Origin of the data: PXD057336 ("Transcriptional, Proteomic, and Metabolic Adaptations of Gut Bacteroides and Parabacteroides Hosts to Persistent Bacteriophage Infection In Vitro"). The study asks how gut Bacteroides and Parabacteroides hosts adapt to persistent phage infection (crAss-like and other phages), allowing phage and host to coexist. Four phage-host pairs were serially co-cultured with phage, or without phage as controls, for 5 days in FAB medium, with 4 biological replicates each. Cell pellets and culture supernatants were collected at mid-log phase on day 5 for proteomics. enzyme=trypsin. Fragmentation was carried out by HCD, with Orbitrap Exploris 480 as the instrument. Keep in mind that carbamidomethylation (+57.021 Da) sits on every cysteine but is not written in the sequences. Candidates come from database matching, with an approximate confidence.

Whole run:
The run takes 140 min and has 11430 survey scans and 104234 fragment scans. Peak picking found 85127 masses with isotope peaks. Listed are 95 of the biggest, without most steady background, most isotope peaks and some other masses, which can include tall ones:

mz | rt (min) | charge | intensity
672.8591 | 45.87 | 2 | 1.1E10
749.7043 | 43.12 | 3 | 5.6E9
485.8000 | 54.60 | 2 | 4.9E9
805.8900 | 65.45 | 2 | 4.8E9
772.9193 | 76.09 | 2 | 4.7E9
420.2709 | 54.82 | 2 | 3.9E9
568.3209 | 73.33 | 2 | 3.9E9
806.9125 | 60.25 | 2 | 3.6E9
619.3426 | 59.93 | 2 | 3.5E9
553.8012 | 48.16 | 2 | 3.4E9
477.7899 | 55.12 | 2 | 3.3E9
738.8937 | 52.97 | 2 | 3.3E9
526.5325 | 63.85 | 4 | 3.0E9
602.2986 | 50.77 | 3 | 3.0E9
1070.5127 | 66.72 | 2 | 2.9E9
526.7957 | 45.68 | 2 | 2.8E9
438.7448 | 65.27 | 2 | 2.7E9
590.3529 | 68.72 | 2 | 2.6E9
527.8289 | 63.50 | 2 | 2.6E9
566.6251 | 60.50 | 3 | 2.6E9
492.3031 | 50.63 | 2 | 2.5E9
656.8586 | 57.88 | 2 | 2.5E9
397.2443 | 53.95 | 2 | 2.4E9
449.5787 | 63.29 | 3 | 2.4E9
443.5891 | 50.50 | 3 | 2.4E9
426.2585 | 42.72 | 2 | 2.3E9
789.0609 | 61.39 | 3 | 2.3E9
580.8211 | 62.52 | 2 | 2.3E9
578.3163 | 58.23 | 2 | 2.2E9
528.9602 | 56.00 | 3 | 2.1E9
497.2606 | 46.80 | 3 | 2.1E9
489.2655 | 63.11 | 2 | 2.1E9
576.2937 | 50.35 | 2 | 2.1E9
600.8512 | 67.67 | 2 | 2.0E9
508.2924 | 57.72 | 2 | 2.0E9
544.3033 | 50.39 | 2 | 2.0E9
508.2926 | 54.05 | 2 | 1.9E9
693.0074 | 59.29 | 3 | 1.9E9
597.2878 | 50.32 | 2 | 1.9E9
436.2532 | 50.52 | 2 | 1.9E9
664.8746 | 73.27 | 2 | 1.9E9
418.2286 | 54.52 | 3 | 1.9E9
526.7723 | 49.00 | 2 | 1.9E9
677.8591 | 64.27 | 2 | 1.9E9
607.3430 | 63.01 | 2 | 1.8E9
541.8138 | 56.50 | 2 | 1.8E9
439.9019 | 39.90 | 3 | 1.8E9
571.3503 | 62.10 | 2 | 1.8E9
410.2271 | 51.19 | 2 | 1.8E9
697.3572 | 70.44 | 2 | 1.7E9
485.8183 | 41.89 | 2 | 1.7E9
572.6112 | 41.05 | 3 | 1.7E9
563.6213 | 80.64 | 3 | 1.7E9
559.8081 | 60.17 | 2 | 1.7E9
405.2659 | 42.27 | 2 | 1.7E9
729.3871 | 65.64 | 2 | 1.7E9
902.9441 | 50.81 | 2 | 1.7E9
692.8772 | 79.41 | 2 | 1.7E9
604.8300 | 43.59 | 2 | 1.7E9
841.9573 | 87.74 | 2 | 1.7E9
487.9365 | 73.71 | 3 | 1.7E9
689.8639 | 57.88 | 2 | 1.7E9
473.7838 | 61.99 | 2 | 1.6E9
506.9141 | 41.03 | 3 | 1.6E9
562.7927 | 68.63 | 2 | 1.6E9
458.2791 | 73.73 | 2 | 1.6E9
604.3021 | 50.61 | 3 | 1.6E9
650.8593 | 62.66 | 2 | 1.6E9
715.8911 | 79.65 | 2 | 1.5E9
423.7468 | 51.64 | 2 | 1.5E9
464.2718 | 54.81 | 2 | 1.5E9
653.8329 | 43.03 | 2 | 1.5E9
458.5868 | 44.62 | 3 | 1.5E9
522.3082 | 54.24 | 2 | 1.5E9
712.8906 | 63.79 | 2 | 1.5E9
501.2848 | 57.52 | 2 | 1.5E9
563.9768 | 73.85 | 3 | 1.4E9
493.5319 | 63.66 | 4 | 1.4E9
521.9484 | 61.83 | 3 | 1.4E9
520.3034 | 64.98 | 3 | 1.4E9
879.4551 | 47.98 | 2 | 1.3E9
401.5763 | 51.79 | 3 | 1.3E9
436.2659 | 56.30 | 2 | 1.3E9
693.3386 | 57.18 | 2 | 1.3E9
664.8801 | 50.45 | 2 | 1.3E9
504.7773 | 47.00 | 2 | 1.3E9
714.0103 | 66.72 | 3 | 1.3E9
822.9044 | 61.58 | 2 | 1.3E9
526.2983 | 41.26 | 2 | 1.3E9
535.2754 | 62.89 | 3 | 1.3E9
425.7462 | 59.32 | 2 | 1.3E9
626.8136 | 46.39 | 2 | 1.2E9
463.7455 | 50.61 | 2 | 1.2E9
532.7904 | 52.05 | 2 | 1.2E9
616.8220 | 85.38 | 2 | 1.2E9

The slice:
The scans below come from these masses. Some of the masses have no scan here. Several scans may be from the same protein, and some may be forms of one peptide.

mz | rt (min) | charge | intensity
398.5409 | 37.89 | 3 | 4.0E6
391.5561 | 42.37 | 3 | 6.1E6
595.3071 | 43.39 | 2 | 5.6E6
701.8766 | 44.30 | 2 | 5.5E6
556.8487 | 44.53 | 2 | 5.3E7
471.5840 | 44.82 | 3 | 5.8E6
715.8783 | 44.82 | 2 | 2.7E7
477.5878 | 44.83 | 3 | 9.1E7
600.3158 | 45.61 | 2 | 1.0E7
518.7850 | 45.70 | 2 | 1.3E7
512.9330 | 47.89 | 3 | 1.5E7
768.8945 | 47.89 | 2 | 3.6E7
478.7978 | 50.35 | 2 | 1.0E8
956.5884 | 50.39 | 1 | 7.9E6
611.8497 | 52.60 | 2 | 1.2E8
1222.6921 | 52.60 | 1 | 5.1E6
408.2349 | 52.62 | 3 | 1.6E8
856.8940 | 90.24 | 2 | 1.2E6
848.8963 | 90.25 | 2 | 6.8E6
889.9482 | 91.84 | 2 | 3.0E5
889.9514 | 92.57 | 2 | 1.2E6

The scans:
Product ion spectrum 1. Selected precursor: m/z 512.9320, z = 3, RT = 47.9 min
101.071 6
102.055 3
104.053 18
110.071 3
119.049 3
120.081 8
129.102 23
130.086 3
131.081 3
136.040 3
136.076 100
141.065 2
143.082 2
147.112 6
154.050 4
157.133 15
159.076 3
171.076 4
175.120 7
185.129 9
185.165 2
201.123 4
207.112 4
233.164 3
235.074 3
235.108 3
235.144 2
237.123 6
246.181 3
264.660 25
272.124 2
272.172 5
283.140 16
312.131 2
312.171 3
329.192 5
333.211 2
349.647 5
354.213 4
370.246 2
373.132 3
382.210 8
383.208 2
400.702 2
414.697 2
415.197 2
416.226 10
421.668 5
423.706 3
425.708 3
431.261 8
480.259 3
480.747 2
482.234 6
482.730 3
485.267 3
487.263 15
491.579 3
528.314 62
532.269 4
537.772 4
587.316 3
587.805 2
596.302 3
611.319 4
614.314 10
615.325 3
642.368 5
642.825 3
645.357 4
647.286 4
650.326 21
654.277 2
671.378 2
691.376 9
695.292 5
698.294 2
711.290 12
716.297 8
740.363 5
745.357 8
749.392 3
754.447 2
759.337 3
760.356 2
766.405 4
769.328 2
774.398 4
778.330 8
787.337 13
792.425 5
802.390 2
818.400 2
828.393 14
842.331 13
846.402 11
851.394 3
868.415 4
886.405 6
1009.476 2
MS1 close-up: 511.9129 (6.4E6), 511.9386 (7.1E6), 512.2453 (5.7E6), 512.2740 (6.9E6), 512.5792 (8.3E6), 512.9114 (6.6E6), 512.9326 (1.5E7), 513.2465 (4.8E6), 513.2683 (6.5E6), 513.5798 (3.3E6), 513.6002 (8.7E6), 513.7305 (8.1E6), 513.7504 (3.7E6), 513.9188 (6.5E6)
Sequences that fit:
1) KIQDEMTYPGQVK	90%
Protein: Ribonuclease Y (rny, A0A139KXS6, Bacteroides intestinalis)
Fragment matches:
y1: 147.112
y2: 246.181
y4: 431.261
y5: 528.314
y5(2+): 264.660
y6: 691.376
y7: 792.425
b3: 370.246
b4: 485.267
b5: 614.314
b6: 745.357
b7: 846.402
b7(2+): 423.706
b8: 1009.476
y1-H2O: 129.102
y1-NH3: 130.086
b5-H2O: 596.302
b7-H2O: 828.393
b7-H2O(2+): 414.697
internal PGQ: 283.140
internal QDE: 373.132
internal PGQV: 382.210
imm Q: 101.071
imm E: 102.055
imm M: 104.053
imm Y: 136.076
b7-H2O(2+) iso1: 415.197
Likely also present: HFDGTTGAVYASPGR (3+, m/z 512.58): y1 175.120, y3 329.192, y4 416.226, y5 487.263, y6 650.326, b7 716.297, y7 749.392, b8 787.337, b9 886.405

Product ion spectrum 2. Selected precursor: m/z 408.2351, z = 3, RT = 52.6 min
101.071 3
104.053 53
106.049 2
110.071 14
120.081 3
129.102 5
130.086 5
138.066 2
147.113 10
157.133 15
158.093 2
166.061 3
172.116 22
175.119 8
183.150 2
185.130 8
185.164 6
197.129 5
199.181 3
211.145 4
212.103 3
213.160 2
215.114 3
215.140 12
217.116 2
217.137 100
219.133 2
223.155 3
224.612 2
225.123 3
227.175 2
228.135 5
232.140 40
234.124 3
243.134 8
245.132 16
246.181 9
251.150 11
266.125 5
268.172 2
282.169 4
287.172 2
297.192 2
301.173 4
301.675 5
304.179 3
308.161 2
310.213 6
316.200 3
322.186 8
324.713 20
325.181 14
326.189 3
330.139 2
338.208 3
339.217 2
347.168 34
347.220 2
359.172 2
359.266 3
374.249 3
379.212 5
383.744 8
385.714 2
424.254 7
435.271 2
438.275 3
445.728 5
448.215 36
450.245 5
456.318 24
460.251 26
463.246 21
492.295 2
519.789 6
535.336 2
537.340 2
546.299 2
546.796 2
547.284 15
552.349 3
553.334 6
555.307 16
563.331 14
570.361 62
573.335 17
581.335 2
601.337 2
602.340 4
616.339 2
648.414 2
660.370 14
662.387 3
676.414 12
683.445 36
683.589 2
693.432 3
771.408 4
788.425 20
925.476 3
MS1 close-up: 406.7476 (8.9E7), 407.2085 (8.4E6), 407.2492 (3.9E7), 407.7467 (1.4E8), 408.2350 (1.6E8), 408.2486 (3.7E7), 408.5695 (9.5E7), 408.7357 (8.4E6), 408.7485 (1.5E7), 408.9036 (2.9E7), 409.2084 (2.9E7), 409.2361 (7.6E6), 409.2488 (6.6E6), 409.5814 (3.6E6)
Sequences that fit:
1) LALHQLVTDGR	99%
Protein: Ribonuclease Y (rny, A0A139KXS6, Bacteroides intestinalis)
Fragment matches:
y1: 175.119
y2: 232.140
y3: 347.168
y4: 448.215
y4(2+): 224.612
y5: 547.284
y6: 660.370
y7: 788.425
y8(2+): 463.246
y9(2+): 519.789
y10(2+): 555.307
b2: 185.130
b4: 435.271
b5: 563.331
b5(2+): 282.169
b6: 676.414
y1-NH3: 158.093
y2-NH3: 215.114
y3-NH3: 330.139
y7-NH3: 771.408
y7-H2O(2+): 385.714
y10-NH3(2+): 546.796
b5-NH3: 546.299
a2: 157.133
a5: 535.336
internal ALH: 322.186
internal LHQ: 379.212
internal ALHQ: 450.245
internal LHQL: 492.295
imm Q: 101.071
imm H: 110.071
Likely also present: MINPIVK (2+, m/z 407.75): y1 147.113, b2 245.132, y2 246.181, b3 359.172, y3 359.266, y4 456.318, y5 570.361, y6 683.445

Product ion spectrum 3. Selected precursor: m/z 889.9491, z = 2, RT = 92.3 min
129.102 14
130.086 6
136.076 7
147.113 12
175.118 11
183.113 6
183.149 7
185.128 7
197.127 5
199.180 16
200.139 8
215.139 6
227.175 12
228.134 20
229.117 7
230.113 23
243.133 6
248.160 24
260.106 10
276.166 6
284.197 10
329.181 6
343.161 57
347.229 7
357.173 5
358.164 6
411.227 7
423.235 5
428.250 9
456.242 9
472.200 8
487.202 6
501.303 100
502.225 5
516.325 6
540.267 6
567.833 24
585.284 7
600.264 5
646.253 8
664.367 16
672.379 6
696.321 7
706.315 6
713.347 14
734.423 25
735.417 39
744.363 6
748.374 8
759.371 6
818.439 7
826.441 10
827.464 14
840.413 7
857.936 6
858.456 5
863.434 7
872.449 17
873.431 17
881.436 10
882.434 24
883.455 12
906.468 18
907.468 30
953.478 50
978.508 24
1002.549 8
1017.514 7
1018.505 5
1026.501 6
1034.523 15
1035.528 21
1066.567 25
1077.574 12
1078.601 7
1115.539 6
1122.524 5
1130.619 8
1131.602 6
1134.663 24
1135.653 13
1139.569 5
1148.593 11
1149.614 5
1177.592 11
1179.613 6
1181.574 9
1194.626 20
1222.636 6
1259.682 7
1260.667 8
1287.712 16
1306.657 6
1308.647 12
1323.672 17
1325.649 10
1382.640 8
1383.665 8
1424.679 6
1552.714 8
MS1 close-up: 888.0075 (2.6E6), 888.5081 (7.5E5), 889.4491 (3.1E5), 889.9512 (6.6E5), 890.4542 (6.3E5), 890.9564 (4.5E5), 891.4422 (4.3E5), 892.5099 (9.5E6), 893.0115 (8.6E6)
Sequences that fit:
1) LNDLEQLAM[Oxidation]AYPGVTK	99%
Protein: Ribonuclease Y (rny, A0A139KXS6, Bacteroides intestinalis)
Fragment matches:
y1: 147.113
y2: 248.160
y3: 347.229
y5: 501.303
y6: 664.367
y8: 882.434
y9: 953.478
y10: 1066.567
y11: 1194.626
y12: 1323.672
b2: 228.134
b3: 343.161
b4: 456.242
b5: 585.284
b6: 713.347
b10: 1115.539
y1-H2O: 129.102
y1-NH3: 130.086
y8-CH4SO: 818.439
y11-CH4SO: 1130.619
y11-NH3: 1177.592
b6-NH3: 696.321
b9-H2O: 1026.501
a2: 200.139
a4: 428.250
p-NH3(2+): 881.436
internal LA: 185.128
internal LE-CO: 215.139
internal DL: 229.117
internal LE: 243.133
internal DLE: 358.164
imm Y: 136.076

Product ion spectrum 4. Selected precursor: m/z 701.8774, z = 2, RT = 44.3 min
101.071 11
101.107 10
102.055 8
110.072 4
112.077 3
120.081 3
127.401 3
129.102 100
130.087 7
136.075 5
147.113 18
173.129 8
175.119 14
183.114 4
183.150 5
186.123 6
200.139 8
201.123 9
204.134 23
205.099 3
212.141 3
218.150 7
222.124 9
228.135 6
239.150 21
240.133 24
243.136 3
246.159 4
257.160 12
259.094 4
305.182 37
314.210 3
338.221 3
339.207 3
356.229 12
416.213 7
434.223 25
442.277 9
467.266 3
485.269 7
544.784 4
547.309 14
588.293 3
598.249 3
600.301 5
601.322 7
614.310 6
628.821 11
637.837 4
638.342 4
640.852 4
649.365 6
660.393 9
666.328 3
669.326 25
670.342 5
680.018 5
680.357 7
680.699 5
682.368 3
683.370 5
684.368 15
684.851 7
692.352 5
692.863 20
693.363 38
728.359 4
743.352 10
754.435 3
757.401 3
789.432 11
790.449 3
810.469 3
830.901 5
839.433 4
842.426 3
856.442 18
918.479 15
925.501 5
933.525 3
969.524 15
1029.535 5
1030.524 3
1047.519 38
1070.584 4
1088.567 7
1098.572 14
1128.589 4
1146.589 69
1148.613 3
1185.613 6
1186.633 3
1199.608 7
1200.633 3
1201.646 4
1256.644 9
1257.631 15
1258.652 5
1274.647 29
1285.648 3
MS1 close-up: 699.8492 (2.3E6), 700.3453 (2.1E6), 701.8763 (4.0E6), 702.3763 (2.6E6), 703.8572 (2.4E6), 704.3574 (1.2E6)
Sequences that fit:
1) KQVEEEIIETGK	99%
Protein: Ribonuclease Y (rny, A0A139KXS6, Bacteroides intestinalis)
Fragment matches:
y1: 147.113
y2: 204.134
y3: 305.182
y4: 434.223
y5: 547.309
y6: 660.393
y7: 789.432
y8: 918.479
y9: 1047.519
y10: 1146.589
y11: 1274.647
b2: 257.160
b3: 356.229
b4: 485.269
b5: 614.310
b6: 743.352
b7: 856.442
b8: 969.524
b9: 1098.572
b10: 1199.608
b11: 1256.644
b11(2+): 628.821
y1-H2O: 129.102
y1-NH3: 130.087
y2-H2O: 186.123
y4-H2O: 416.213
y10-H2O: 1128.589
y11-NH3: 1257.631
b2-H2O: 239.150
b2-NH3: 240.133
b3-H2O: 338.221
b3-NH3: 339.207
b4-H2O: 467.266
a1: 101.107
p-H2O(2+): 692.863
p-NH3(2+): 693.363
internal QV-CO: 200.139
internal QV: 228.135
internal EI: 243.136
internal EE: 259.094
imm Q: 101.071
imm E: 102.055

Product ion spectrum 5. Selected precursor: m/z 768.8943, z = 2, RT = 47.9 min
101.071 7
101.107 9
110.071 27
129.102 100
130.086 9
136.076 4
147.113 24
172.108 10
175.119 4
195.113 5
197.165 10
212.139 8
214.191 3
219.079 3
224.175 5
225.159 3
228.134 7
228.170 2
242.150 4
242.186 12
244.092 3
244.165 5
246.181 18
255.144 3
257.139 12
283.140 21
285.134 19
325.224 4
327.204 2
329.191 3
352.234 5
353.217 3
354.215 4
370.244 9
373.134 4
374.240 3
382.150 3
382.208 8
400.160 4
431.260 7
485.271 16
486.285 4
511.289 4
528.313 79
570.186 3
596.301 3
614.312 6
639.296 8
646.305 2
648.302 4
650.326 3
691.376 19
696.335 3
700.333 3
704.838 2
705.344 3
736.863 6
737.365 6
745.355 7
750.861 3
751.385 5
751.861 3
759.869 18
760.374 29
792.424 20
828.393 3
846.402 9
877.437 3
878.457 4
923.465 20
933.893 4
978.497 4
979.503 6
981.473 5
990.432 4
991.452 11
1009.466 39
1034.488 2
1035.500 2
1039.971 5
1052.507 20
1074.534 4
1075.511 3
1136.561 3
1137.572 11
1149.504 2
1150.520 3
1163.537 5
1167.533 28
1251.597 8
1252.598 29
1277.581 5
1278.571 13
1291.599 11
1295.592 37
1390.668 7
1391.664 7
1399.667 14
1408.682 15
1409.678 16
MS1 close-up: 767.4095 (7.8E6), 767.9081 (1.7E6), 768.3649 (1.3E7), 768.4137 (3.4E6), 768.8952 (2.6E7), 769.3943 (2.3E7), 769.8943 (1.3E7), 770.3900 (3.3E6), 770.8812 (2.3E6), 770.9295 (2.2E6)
Same neutral mass as scan 1, in a different charge state and at about the same time. The peaks in common include scan 1's b7, b8, y1, y2, y4, y5, y6 and y7.
Sequences that fit:
1) KIQDEMTYPGQVK	90%
Protein: Ribonuclease Y (rny, A0A139KXS6, Bacteroides intestinalis)
Fragment matches:
y1: 147.113
y2: 246.181
y3: 374.240
y4: 431.260
y5: 528.313
y6: 691.376
y7: 792.424
y8: 923.465
y9: 1052.507
y10: 1167.533
y11: 1295.592
y11(2+): 648.302
y12: 1408.682
y12(2+): 704.838
b2: 242.186
b3: 370.244
b4: 485.271
b5: 614.312
b6: 745.355
b7: 846.402
b8: 1009.466
b10: 1163.537
b11: 1291.599
b11(2+): 646.305
b12: 1390.668
y1-H2O: 129.102
y1-NH3: 130.086
y2-H2O: 228.170
y5-NH3: 511.289
y9-H2O: 1034.488
y11-H2O: 1277.581
y11-NH3: 1278.571
y11-H2O(2+): 639.296
y12-NH3(2+): 696.335
b2-H2O: 224.175
b2-NH3: 225.159
b3-H2O: 352.234
b3-NH3: 353.217
b5-H2O: 596.301
b7-H2O: 828.393
b8-H2O: 991.452
a1: 101.107
a2: 214.191
a8: 981.473
p-NH3(2+): 760.374
internal QV: 228.134
internal IQ: 242.150
internal QD: 244.092
internal PGQ: 283.140
internal QDE: 373.134
internal PGQV: 382.208
imm Q: 101.071
imm Y: 136.076
y12(2+) iso1: 705.344
y9-H2O iso1: 1035.500
b12 iso1: 1391.664
y12 iso1: 1409.678
Likely also present: HFDGTTGAVYASPGR (2+, m/z 768.36): y1 175.119, b2 285.134, y3 329.191, b3 400.160, y6 650.326, y10 978.497, y12 1136.561, y13 1251.597

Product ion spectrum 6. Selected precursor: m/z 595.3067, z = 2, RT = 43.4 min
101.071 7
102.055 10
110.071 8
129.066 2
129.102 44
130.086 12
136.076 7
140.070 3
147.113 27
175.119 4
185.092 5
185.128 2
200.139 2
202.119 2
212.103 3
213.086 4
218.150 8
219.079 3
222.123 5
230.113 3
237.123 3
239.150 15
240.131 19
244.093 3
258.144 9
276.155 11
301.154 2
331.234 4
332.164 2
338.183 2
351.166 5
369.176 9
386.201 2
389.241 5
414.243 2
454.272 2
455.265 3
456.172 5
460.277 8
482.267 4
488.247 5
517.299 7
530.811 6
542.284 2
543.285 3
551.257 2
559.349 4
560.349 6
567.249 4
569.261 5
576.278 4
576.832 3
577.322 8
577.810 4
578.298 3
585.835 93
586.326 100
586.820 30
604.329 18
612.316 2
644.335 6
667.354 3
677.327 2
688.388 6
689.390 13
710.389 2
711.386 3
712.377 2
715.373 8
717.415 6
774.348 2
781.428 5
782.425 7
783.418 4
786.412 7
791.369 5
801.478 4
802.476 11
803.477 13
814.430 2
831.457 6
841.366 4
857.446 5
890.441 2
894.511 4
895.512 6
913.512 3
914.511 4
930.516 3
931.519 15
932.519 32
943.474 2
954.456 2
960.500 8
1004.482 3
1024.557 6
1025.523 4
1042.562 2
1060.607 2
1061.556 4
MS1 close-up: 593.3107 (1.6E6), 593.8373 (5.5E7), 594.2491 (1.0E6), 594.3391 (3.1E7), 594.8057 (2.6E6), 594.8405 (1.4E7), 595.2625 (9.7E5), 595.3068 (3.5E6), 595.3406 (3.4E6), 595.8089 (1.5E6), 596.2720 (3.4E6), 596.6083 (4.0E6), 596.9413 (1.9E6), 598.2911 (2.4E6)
Sequences that fit:
1) QTENLSGEIAK	99%
Protein: Ribonuclease Y (rny, A0A139KXS6, Bacteroides intestinalis)
Fragment matches:
y1: 147.113
y2: 218.150
y3: 331.234
y4: 460.277
y5: 517.299
y6: 604.329
y7: 717.415
y8: 831.457
y9: 960.500
y10: 1061.556
b2: 230.113
y1-H2O: 129.102
y1-NH3: 130.086
y2-H2O: 200.139
y6-H2O: 586.326
y8-NH3: 814.430
y9-NH3: 943.474
b2-H2O: 212.103
b2-NH3: 213.086
b4-NH3: 456.172
b5-NH3: 569.261
b8-H2O: 841.366
b9-H2O: 954.456
a1: 101.071
a2: 202.119
internal LSG: 258.144
imm E: 102.055
Likely also present: QKEIEVAIEK (2+, m/z 593.84): y2 276.155, b3 386.201, y3 389.241, y5 559.349, y6 688.388, y8 930.516

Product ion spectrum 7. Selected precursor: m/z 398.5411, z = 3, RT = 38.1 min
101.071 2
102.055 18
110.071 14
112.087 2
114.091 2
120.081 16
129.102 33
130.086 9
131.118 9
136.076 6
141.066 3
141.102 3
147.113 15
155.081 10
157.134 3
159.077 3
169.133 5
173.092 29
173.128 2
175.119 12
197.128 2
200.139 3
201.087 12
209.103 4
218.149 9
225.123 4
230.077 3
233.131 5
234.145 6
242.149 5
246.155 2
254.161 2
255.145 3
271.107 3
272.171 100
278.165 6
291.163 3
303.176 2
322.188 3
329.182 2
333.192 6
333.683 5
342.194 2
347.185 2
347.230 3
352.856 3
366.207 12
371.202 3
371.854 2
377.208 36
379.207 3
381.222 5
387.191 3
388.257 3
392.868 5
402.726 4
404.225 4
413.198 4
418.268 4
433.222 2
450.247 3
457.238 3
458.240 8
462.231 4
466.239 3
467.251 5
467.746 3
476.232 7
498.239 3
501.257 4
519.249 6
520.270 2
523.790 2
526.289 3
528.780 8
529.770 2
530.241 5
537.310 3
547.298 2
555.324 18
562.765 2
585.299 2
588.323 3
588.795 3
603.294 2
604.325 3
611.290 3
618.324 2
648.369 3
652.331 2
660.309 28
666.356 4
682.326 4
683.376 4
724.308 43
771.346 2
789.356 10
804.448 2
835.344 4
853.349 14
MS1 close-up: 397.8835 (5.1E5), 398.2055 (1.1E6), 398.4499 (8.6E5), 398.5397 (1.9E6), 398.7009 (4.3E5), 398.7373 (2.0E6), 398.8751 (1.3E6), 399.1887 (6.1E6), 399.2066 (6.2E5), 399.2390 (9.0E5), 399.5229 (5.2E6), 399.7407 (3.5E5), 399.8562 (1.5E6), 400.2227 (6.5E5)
Sequences that fit:
1) M[Oxidation]IESLKEEAK	90%
Protein: Ribonuclease Y (rny, A0A139KXS6, Bacteroides intestinalis)
Fragment matches:
y1: 147.113
y2: 218.149
y4: 476.232
y5: 604.325
y7: 804.448
y7(2+): 402.726
y8(2+): 467.251
y9(2+): 523.790
y1-H2O: 129.102
y1-NH3: 130.086
y2-H2O: 200.139
y3-H2O: 329.182
y8-H2O(2+): 458.240
b2-CH4SO: 197.128
b5-CH4SO: 526.289
a2: 233.131
p-CH4SO(3+): 377.208
p-NH3(3+): 392.868
imm E: 102.055

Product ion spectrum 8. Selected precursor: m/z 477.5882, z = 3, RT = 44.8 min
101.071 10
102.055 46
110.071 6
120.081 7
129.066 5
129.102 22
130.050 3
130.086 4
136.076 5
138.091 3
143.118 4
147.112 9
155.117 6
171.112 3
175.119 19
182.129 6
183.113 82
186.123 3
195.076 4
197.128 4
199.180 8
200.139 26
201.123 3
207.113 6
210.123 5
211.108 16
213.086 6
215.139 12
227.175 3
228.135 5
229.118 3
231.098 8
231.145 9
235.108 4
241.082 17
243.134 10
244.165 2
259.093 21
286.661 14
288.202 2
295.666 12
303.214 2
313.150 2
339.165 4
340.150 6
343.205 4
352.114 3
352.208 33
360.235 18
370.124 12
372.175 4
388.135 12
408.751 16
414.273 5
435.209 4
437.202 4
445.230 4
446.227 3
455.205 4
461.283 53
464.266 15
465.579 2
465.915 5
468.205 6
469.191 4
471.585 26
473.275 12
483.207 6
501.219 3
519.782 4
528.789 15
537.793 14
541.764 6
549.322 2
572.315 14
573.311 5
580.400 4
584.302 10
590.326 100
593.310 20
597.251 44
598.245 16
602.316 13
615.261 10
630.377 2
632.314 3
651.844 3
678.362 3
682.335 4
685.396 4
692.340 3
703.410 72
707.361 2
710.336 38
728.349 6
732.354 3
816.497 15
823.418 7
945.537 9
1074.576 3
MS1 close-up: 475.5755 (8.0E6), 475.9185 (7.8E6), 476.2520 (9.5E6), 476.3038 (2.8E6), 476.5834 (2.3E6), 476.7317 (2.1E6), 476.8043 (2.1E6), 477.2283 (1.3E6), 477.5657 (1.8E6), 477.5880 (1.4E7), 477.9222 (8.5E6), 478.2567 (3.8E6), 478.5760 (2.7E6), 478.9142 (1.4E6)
Sequences that fit:
1) QVEEEIIETGKR	99%
Protein: Ribonuclease Y (rny, A0A139KXS6, Bacteroides intestinalis)
Fragment matches:
y1: 175.119
y2: 303.214
y3: 360.235
y4: 461.283
y4(2+): 231.145
y5: 590.326
y5(2+): 295.666
y6: 703.410
y6(2+): 352.208
y7: 816.497
y7(2+): 408.751
y8: 945.537
y8(2+): 473.275
y9: 1074.576
y9(2+): 537.793
y10(2+): 602.316
y11(2+): 651.844
b2: 228.135
b5: 615.261
b6: 728.349
y3-NH3: 343.205
y5-H2O: 572.315
y5-H2O(2+): 286.661
y6-H2O: 685.396
y8-H2O(2+): 464.266
y9-H2O(2+): 528.789
y10-H2O(2+): 593.310
b2-H2O: 210.123
b2-NH3: 211.108
b3-H2O: 339.165
b3-NH3: 340.150
b4-H2O: 468.205
b4-NH3: 469.191
b5-H2O: 597.251
b6-H2O: 710.336
b7-H2O: 823.418
a1: 101.071
a2: 200.139
p-H2O(3+): 471.585
internal GK: 186.123
internal II-CO: 199.180
internal VE-CO: 201.123
internal ET-H2O: 213.086
internal EI-CO: 215.139
internal II: 227.175
internal VE: 229.118
internal ET: 231.098
internal EE-H2O: 241.082
internal EI: 243.134
internal EE: 259.093
internal EEE-H2O: 370.124
internal EEI: 372.175
internal EEE: 388.135
internal EEEI: 501.219
imm E: 102.055

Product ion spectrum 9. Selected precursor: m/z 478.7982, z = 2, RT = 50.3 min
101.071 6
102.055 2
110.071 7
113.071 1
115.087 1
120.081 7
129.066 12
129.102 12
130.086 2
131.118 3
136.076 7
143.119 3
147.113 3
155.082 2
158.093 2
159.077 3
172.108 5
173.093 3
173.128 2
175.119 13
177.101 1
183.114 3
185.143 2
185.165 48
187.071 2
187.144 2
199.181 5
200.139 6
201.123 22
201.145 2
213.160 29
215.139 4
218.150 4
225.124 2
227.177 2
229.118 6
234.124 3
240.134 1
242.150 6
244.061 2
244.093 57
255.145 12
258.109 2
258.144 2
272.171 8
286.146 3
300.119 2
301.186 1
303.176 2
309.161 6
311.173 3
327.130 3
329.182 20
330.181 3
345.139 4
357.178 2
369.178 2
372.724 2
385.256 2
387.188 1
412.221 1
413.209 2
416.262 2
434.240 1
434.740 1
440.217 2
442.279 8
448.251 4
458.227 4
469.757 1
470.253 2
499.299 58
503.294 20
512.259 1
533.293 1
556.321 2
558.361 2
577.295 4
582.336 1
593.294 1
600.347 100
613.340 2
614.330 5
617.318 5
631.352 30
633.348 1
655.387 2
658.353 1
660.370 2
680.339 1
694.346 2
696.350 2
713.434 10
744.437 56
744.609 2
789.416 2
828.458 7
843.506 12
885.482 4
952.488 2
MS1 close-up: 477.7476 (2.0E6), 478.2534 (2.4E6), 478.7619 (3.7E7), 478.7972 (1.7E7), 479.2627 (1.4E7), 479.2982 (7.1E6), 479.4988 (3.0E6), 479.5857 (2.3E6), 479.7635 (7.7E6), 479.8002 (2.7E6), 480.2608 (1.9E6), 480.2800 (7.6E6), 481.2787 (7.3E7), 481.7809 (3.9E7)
Sequences that fit:
1) IVIQSIQR	99%
Protein: Ribonuclease Y (rny, A0A139KXS6, Bacteroides intestinalis)
Fragment matches:
y1: 175.119
y2: 303.176
y3: 416.262
y4: 503.294
y5: 631.352
y6: 744.437
y6(2+): 372.724
y7: 843.506
b2: 213.160
y1-NH3: 158.093
y5-H2O: 613.340
y5-NH3: 614.330
a2: 185.165
internal IQS-H2O: 311.173
internal IQS: 329.182
imm Q: 101.071
Likely also present: AGDITGGLPR (2+, m/z 478.76): b2 129.066, b3 244.093, y2 272.171, b4 357.178, y3 385.256, y4 442.279, b5 458.227, y5 499.299, y6 600.347, y7 713.434, y8 828.458, y9 885.482

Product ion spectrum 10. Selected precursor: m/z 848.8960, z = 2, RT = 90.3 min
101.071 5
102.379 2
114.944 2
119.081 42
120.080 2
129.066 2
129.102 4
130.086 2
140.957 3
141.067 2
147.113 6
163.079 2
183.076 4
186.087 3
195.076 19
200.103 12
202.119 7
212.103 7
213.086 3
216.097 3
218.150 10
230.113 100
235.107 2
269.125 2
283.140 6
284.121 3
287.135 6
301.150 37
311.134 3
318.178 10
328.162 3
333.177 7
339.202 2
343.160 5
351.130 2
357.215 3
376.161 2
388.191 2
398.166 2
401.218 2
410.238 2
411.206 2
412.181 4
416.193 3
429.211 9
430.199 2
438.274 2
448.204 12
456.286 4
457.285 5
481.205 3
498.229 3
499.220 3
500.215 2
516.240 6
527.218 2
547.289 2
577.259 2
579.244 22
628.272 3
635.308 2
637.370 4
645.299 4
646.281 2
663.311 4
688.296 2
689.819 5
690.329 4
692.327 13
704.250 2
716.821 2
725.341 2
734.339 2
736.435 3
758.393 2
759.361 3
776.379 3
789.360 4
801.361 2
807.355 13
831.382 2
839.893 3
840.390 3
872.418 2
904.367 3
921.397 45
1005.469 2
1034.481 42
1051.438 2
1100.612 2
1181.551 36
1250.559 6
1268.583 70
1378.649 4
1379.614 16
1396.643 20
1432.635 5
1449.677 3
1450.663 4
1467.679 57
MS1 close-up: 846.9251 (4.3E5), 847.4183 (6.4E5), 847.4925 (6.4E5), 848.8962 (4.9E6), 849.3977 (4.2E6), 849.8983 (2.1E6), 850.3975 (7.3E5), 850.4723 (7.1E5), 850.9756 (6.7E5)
Sequences that fit:
1) TQAQSFINDIMDDAK	99%
Protein: Ribonuclease Y (rny, A0A139KXS6, Bacteroides intestinalis)
Fragment matches:
y1: 147.113
y2: 218.150
y3: 333.177
y4: 448.204
y5: 579.244
y6: 692.327
y7: 807.355
y8: 921.397
y9: 1034.481
y10: 1181.551
y11: 1268.583
y12: 1396.643
y13: 1467.679
y13(2+): 734.339
b2: 230.113
b3: 301.150
b4: 429.211
b5: 516.240
b6: 663.311
b9: 1005.469
y1-H2O: 129.102
y1-NH3: 130.086
y8-NH3: 904.367
y12-NH3: 1379.614
y12-H2O(2+): 689.819
y13-H2O: 1449.677
y13-NH3: 1450.663
y13-H2O(2+): 725.341
b2-H2O: 212.103
b2-NH3: 213.086
b3-H2O: 283.140
b3-NH3: 284.121
b4-NH3: 412.181
b5-H2O: 498.229
b5-NH3: 499.220
b6-H2O: 645.299
b6-NH3: 646.281
b7-NH3: 759.361
b8-H2O: 872.418
a2: 202.119
p-H2O(2+): 839.893
p-NH3(2+): 840.390
internal QA: 200.103
internal QS: 216.097
internal SF: 235.107
internal AQS-H2O: 269.125
internal AQS: 287.135
internal QAQ: 328.162
internal IND: 343.160
imm Q: 101.071
imm F: 120.080

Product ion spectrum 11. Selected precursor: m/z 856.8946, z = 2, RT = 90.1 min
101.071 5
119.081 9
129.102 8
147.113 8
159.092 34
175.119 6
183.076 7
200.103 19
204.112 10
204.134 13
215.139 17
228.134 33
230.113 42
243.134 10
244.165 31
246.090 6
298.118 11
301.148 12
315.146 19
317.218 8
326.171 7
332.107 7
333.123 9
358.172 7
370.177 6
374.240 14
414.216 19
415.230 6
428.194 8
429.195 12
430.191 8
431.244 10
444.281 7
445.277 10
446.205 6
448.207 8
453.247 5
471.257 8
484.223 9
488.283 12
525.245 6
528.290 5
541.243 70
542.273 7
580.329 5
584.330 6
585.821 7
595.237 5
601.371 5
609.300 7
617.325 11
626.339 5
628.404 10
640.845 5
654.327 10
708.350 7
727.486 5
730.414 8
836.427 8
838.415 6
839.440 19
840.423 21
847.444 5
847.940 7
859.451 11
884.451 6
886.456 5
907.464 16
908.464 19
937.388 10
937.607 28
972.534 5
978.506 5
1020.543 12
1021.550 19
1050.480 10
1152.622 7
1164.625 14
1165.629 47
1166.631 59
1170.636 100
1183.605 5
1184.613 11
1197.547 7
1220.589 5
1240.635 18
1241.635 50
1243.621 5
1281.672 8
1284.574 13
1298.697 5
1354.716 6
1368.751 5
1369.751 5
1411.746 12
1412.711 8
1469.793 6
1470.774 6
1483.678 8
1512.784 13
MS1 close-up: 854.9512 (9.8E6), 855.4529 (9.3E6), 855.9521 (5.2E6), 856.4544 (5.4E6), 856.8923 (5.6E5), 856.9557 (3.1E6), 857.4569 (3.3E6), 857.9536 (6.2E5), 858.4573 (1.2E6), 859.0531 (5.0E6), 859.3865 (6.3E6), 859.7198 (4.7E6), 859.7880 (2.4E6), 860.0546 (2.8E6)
Relative to scan 10, the neutral mass is about 16.00 Da heavier. Shared peaks include that scan's b2, b3, y1 and y4. Shifted by that mass: that scan's y5 to 595.237, y8 to 937.388, y9 to 1050.480, y10 to 1197.547, y11 to 1284.574.
Sequences that fit:
1) TQAQSFINDIM[Oxidation]DDAK	90%
Protein: Ribonuclease Y (rny, A0A139KXS6, Bacteroides intestinalis)
Fragment matches:
y1: 147.113
y4: 448.207
y5: 595.237
y8: 937.388
y9: 1050.480
y10: 1197.547
y11: 1284.574
y13: 1483.678
b2: 230.113
b3: 301.148
y1-H2O: 129.102
y4-H2O: 430.191
imm Q: 101.071
Likely also present: AQTGIGYLAQEASVFR (2+, m/z 855.94): y1 175.119, b2 200.103, b4 358.172, b5 471.257, y7 836.427, y8 907.464, y9 1020.543, y10 1183.605, y11 1240.635

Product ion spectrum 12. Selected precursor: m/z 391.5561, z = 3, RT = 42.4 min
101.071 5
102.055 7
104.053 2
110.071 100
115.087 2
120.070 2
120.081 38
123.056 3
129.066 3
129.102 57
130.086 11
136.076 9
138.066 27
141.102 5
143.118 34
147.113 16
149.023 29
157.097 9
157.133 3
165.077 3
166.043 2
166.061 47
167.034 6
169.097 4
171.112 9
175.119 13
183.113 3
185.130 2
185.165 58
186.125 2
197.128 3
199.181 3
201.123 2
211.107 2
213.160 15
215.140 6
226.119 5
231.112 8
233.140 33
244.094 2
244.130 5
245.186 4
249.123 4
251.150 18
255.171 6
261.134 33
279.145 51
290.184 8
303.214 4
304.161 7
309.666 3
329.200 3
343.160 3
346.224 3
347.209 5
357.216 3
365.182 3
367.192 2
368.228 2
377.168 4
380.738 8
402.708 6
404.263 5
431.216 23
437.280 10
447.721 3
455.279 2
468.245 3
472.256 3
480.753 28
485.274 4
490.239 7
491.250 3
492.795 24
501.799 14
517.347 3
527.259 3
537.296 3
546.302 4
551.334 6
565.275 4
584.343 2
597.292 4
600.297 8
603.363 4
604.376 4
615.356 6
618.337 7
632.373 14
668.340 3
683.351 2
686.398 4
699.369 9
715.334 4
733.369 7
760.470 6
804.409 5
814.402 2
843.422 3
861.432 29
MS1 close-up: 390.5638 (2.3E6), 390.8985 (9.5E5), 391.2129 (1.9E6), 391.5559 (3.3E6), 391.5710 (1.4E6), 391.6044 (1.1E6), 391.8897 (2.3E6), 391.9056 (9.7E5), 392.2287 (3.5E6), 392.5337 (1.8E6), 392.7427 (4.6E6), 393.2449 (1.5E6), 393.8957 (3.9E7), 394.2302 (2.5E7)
Sequences that fit:
1) VIVGADKIDDK	99%
Protein: Ribonuclease Y (rny, A0A139KXS6, Bacteroides intestinalis)
Fragment matches:
y1: 147.113
y3: 377.168
y6: 733.369
y6(2+): 367.192
y7: 804.409
y7(2+): 402.708
y8: 861.432
y8(2+): 431.216
y9(2+): 480.753
y10(2+): 537.296
b2: 213.160
y1-H2O: 129.102
y1-NH3: 130.086
y2-H2O: 244.130
y8-H2O: 843.422
a2: 185.165
internal GAD: 244.094
internal VGAD: 343.160
internal DKI: 357.216

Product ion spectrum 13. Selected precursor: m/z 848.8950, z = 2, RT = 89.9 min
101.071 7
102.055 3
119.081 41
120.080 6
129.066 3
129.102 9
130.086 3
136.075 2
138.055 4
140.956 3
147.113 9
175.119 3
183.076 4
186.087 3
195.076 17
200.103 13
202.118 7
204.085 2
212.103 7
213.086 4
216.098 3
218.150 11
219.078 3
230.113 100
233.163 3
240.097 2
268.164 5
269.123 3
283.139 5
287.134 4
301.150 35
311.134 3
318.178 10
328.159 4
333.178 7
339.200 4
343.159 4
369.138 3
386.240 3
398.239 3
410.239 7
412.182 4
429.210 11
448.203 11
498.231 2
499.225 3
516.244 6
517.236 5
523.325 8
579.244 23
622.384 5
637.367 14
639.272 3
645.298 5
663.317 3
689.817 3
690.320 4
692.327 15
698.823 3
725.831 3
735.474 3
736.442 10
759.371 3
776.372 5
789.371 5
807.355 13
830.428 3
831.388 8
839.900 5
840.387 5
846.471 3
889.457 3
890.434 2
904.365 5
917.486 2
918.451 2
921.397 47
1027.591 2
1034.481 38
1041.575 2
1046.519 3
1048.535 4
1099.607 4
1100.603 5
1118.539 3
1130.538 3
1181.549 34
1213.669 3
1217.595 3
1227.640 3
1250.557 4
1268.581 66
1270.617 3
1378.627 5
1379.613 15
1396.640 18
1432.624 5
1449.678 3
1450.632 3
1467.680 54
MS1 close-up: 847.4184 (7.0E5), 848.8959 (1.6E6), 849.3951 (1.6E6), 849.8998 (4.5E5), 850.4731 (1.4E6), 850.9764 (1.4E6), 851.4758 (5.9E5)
The same precursor as scan 10 and at about the same time. Shared peaks include scan 10's y6, y7, y8, y9, y10, y11, y12 and y13.
Sequences that fit:
1) TQAQSFINDIMDDAK	99%
Protein: Ribonuclease Y (rny, A0A139KXS6, Bacteroides intestinalis)
Fragment matches:
y1: 147.113
y2: 218.150
y3: 333.178
y4: 448.203
y5: 579.244
y6: 692.327
y7: 807.355
y8: 921.397
y9: 1034.481
y10: 1181.549
y11: 1268.581
y12: 1396.640
y12(2+): 698.823
y13: 1467.680
b2: 230.113
b3: 301.150
b4: 429.210
b5: 516.244
b8: 890.434
b10: 1118.539
y1-H2O: 129.102
y1-NH3: 130.086
y8-NH3: 904.365
y12-H2O: 1378.627
y12-NH3: 1379.613
y12-H2O(2+): 689.817
y13-H2O: 1449.678
y13-NH3(2+): 725.831
y14-H2O(2+): 789.371
b2-H2O: 212.103
b2-NH3: 213.086
b3-H2O: 283.139
b4-NH3: 412.182
b5-H2O: 498.231
b6-H2O: 645.298
b7-NH3: 759.371
a2: 202.118
p-NH3(2+): 840.387
internal QA: 200.103
internal QS: 216.098
internal AQS-H2O: 269.123
internal AQS: 287.134
internal QAQ: 328.159
internal IND: 343.159
imm Q: 101.071
imm F: 120.080
y12-H2O(2+) iso1: 690.320

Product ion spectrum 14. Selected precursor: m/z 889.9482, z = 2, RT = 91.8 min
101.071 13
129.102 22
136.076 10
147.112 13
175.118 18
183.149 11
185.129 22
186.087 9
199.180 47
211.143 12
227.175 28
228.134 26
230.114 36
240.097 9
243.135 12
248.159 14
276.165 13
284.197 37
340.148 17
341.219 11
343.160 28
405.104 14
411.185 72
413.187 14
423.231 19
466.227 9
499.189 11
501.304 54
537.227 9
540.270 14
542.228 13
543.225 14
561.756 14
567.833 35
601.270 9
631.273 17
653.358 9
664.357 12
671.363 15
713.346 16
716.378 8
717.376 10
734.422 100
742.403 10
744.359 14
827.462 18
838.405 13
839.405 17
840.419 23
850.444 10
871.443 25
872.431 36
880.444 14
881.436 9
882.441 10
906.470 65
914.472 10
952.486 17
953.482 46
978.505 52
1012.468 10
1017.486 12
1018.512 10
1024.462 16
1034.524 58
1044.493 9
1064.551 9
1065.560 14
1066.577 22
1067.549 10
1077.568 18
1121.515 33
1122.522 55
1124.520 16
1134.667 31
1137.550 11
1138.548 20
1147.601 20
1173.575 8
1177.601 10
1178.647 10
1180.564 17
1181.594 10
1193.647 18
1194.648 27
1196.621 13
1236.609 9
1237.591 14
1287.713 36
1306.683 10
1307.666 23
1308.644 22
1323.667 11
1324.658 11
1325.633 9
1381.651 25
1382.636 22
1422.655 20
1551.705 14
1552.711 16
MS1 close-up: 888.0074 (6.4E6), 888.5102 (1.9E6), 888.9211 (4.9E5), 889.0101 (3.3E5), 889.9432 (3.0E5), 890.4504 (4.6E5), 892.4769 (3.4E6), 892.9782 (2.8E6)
Same precursor as scan 3 and at about the same time. The peaks in common include scan 3's y1, y2, y5, y6, y8, y9, y10 and y12.
Sequences that fit:
1) LNDLEQLAM[Oxidation]AYPGVTK	90%
Protein: Ribonuclease Y (rny, A0A139KXS6, Bacteroides intestinalis)
Fragment matches:
y1: 147.112
y2: 248.159
y5: 501.304
y6: 664.357
y8: 882.441
y9: 953.482
y10: 1066.577
y12: 1323.667
b2: 228.134
b3: 343.160
b6: 713.346
b9: 1044.493
y1-H2O: 129.102
y11-NH3: 1177.601
b8-NH3: 880.444
p-NH3(2+): 881.436
imm Q: 101.071
imm Y: 136.076
Likely also present: LIEDCIQGDPTLFTR (2+, m/z 889.44): y1 175.118, b2 227.175, y2 276.165, y3 423.231, b5 631.273, y6 734.422, b6 744.359, y8 906.470, y9 1034.524, y13 1551.705

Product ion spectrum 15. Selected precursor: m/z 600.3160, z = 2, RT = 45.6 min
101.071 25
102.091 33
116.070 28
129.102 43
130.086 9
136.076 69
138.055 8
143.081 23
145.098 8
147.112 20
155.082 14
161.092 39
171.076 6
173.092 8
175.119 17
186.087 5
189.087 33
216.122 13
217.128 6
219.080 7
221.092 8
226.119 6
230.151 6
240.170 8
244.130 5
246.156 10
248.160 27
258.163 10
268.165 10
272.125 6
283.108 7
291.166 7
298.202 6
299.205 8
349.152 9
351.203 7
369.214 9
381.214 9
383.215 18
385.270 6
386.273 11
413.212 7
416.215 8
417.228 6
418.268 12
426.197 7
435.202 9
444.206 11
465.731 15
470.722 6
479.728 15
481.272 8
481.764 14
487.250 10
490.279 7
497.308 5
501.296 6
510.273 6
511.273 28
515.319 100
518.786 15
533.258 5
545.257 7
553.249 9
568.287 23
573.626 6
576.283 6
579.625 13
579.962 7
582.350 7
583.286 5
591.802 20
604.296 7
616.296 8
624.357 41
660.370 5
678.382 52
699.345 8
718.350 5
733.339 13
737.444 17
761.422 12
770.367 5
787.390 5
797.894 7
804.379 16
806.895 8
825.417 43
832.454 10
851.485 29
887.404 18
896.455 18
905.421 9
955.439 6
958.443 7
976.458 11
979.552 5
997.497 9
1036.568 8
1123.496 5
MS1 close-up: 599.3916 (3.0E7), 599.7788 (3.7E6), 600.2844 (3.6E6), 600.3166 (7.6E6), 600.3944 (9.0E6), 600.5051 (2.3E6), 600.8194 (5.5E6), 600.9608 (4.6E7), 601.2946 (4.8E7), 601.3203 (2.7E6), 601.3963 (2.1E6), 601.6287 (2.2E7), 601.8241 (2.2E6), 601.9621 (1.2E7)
Sequences that fit:
1) YGQNLLQHAR	99%
Protein: Ribonuclease Y (rny, A0A139KXS6, Bacteroides intestinalis)
Fragment matches:
y1: 175.119
y2: 246.156
y3: 383.215
y4: 511.273
y5: 624.357
y6: 737.444
y7: 851.485
y8: 979.552
y8(2+): 490.279
y9: 1036.568
y9(2+): 518.786
b2: 221.092
b3: 349.152
b5: 576.283
y8-NH3(2+): 481.764
y9-NH3(2+): 510.273
p-NH3(2+): 591.802
internal GQNL: 413.212
imm Q: 101.071
imm Y: 136.076

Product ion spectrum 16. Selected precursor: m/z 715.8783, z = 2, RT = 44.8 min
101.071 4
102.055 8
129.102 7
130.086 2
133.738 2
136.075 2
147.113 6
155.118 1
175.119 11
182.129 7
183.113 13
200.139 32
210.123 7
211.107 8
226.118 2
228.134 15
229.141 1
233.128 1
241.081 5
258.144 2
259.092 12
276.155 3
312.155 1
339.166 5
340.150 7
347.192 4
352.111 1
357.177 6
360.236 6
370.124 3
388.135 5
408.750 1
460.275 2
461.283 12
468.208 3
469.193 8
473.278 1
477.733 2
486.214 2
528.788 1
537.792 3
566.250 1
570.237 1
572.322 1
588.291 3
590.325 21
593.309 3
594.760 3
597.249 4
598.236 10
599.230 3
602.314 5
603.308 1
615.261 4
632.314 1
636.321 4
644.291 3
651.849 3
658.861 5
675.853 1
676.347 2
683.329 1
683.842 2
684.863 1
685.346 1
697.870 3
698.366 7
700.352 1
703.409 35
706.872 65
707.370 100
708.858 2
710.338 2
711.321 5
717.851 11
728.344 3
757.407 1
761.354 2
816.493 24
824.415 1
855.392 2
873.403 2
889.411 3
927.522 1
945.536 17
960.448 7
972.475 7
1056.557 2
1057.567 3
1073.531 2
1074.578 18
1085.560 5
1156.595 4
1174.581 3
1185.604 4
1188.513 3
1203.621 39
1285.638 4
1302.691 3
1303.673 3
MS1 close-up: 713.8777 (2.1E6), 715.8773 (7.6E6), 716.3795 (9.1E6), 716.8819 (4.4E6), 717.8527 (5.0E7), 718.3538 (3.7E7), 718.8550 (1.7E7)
Same neutral mass as scan 8, in a different charge state and at about the same time. Recurring here: that scan's y6, y7, y7(2+), y8, y9, y9(2+), y10(2+) and y11(2+).
Sequences that fit:
1) QVEEEIIETGKR	99%
Protein: Ribonuclease Y (rny, A0A139KXS6, Bacteroides intestinalis)
Fragment matches:
y1: 175.119
y3: 360.236
y4: 461.283
y5: 590.325
y6: 703.409
y7: 816.493
y7(2+): 408.750
y8: 945.536
y9: 1074.578
y9(2+): 537.792
y10: 1203.621
y10(2+): 602.314
y11: 1302.691
y11(2+): 651.849
b2: 228.134
b3: 357.177
b4: 486.214
b5: 615.261
b6: 728.344
y8-H2O: 927.522
y9-H2O(2+): 528.788
y10-H2O: 1185.604
y10-H2O(2+): 593.309
b2-H2O: 210.123
b2-NH3: 211.107
b3-H2O: 339.166
b3-NH3: 340.150
b4-H2O: 468.208
b4-NH3: 469.193
b5-H2O: 597.249
b5-NH3: 598.236
b6-H2O: 710.338
b6-NH3: 711.321
a1: 101.071
a2: 200.139
a6: 700.352
p-H2O(2+): 706.872
p-NH3(2+): 707.370
internal EE-H2O: 241.081
internal EE: 259.092
internal EEE-H2O: 370.124
internal EEE: 388.135
imm E: 102.055

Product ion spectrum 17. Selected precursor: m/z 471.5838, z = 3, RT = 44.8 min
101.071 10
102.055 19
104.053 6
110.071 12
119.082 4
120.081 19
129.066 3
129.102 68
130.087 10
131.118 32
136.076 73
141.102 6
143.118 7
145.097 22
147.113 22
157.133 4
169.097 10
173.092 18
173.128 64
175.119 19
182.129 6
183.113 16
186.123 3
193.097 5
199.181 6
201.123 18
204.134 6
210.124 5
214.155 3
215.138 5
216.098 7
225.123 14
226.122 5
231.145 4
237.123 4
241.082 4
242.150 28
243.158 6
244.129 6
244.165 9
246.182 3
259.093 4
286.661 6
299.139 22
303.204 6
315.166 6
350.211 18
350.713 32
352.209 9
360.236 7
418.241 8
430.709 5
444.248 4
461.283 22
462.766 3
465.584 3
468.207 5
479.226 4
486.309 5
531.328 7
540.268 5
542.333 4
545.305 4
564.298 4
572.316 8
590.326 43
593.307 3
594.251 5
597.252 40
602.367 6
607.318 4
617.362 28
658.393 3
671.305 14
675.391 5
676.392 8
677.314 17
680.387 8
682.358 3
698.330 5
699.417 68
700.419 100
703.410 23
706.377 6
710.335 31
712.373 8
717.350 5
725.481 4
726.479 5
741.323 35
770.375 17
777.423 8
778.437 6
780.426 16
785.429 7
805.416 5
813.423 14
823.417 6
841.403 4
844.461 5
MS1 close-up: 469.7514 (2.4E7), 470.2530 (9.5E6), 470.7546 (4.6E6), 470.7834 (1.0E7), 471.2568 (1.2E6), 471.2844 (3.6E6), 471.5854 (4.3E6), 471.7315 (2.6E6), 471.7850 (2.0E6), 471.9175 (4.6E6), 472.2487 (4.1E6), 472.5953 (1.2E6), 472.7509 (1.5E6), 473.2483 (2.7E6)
Sequences that fit:
1) QVEEE[Dehydrated]IIETGKR	35%
2) QVE[Dehydrated]EEIIETGKR	25%
3) QVEE[Dehydrated]EIIETGKR	25%
Protein: Ribonuclease Y (rny, A0A139KXS6, Bacteroides intestinalis)
Fragment matches for the leading candidate:
y1: 175.119
y3: 360.236
y4: 461.283
y4(2+): 231.145
y5: 590.326
y6: 703.410
y6(2+): 352.209
y10(2+): 593.307
b5: 597.252
b6: 710.335
b7: 823.417
y5-H2O: 572.316
y5-H2O(2+): 286.661
b2-H2O: 210.124
b4-H2O: 468.207
b7-H2O: 805.416
a1: 101.071
p-H2O(3+): 465.584
imm E: 102.055

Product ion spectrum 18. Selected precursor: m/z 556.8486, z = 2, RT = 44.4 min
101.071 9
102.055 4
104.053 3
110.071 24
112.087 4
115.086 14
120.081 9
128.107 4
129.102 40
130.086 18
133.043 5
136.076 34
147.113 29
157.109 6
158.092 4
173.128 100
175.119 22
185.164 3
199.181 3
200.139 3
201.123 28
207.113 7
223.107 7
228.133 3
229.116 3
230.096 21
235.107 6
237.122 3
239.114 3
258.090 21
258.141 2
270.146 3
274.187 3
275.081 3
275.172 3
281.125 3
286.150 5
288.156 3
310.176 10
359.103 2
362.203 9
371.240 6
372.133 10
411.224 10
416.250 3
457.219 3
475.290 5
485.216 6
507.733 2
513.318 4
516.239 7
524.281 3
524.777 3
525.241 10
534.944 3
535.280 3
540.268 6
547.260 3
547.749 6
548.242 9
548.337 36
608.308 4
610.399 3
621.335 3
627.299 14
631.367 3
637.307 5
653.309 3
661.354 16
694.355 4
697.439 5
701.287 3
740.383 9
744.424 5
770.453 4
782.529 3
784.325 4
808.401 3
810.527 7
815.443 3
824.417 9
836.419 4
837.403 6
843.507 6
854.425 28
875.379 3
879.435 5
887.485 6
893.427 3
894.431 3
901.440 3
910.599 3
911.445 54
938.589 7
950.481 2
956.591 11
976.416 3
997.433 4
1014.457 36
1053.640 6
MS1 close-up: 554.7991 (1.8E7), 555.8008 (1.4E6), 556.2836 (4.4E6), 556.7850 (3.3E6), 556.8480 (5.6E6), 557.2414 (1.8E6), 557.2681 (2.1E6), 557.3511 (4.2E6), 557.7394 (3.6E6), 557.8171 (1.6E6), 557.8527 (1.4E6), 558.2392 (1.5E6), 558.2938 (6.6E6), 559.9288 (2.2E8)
Relative to scan 9, the neutral mass is about 156.10 Da heavier. Recurring here: that scan's y1, y6 and y7.
Sequences that fit:
1) RIVIQSIQR	90%
Protein: Ribonuclease Y (rny, A0A139KXS6, Bacteroides intestinalis)
Fragment matches:
y1: 175.119
y6: 744.424
y7: 843.507
y8: 956.591
b5: 610.399
b6: 697.439
b7: 810.527
b8: 938.589
y1-H2O: 157.109
y1-NH3: 158.092
y2-NH3: 286.150
a7: 782.529
p-NH3(2+): 548.337
imm Q: 101.071
imm R-NH3: 112.087
Likely also present: TVSYGELSQK (2+, m/z 556.29): y1 147.113, b2 201.123, y2 275.172, b3 288.156, y3 362.203, y4 475.290, y6 661.354, y7 824.417, b8 837.403, y8 911.445

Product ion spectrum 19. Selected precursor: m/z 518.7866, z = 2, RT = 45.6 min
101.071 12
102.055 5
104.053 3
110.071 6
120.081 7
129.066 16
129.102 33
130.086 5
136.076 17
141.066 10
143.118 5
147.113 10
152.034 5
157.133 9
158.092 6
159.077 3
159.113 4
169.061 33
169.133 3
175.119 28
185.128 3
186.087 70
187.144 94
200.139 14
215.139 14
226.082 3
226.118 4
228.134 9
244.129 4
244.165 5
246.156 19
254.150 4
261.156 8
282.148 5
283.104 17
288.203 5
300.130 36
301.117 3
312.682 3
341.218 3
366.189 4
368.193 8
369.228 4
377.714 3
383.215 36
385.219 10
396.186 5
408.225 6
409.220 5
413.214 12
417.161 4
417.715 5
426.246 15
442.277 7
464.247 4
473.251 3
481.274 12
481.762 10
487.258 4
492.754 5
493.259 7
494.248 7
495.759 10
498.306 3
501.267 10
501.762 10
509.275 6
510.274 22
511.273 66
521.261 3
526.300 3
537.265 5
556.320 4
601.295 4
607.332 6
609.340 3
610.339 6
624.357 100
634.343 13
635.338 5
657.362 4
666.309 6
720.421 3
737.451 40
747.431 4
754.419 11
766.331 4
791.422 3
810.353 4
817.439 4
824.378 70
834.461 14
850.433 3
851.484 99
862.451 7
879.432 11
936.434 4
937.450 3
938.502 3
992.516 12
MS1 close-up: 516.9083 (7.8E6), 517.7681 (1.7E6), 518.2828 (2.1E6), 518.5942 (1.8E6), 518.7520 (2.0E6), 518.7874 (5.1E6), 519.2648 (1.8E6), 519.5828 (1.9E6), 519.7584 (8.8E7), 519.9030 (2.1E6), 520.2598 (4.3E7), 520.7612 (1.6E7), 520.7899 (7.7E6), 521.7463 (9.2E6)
Against scan 15, the neutral mass is about 163.06 Da lighter. The peaks in common include that scan's y1, y2, y3, y4, y5 and y7. Shifted by that mass: that scan's b3 to 186.087 (b2 here), b5 to 413.214 (b4 here).
Sequences that fit:
1) GQNLLQHAR	99%
Protein: Ribonuclease Y (rny, A0A139KXS6, Bacteroides intestinalis)
Fragment matches:
y1: 175.119
y2: 246.156
y3: 383.215
y4: 511.273
y5: 624.357
y5(2+): 312.682
y6(2+): 369.228
y7: 851.484
y7(2+): 426.246
b2: 186.087
b3: 300.130
b4: 413.214
b5: 526.300
b7: 791.422
b8: 862.451
y3-NH3: 366.189
y4-H2O: 493.259
y4-NH3: 494.248
y5-NH3: 607.332
y6-NH3: 720.421
y7-NH3: 834.461
y8-NH3(2+): 481.762
b2-NH3: 169.061
b3-NH3: 283.104
b4-NH3: 396.186
b5-NH3: 509.275
a2: 158.092
a4: 385.219
a5: 498.306
p-NH3(2+): 510.274
internal NL-CO: 200.139
internal NL: 228.134
internal NLL: 341.218
imm Q: 101.071
imm H: 110.071

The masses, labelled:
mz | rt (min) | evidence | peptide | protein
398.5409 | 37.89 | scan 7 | M[Oxidation]IESLKEEAK | rny
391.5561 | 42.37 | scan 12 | VIVGADKIDDK | rny
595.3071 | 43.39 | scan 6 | QTENLSGEIAK | rny
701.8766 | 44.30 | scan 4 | KQVEEEIIETGK | rny
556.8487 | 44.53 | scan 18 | RIVIQSIQR | rny
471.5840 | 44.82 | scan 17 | QVEEE[Dehydrated]IIETGKR (site uncertain) | rny
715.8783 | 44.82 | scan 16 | QVEEEIIETGKR | rny
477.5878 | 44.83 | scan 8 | QVEEEIIETGKR | rny
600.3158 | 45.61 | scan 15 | YGQNLLQHAR | rny
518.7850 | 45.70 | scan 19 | GQNLLQHAR | rny
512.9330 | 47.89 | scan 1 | KIQDEMTYPGQVK | rny
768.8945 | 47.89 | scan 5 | KIQDEMTYPGQVK | rny
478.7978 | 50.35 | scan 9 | IVIQSIQR | rny
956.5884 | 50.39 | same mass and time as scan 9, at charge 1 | IVIQSIQR | rny
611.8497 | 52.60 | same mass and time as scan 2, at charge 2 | LALHQLVTDGR | rny
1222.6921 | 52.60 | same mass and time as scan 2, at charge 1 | LALHQLVTDGR | rny
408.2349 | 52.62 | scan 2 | LALHQLVTDGR | rny
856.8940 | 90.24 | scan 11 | TQAQSFINDIM[Oxidation]DDAK | rny
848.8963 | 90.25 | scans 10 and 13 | TQAQSFINDIMDDAK | rny
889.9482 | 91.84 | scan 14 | LNDLEQLAM[Oxidation]AYPGVTK | rny
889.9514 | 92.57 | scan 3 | LNDLEQLAM[Oxidation]AYPGVTK | rny

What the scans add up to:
- Scans 1, 2, 3, 4, 5, 6, 7, 8, 9, 10, 11, 12, 13, 14, 15, 16, 17, 18 and 19: 13 peptides of Ribonuclease Y (rny, A0A139KXS6, Bacteroides intestinalis). These scans cover residues 177-201, 210-218, 286-296, 311-323, 350-359, 463-478 and 490-524 of its 538 residues.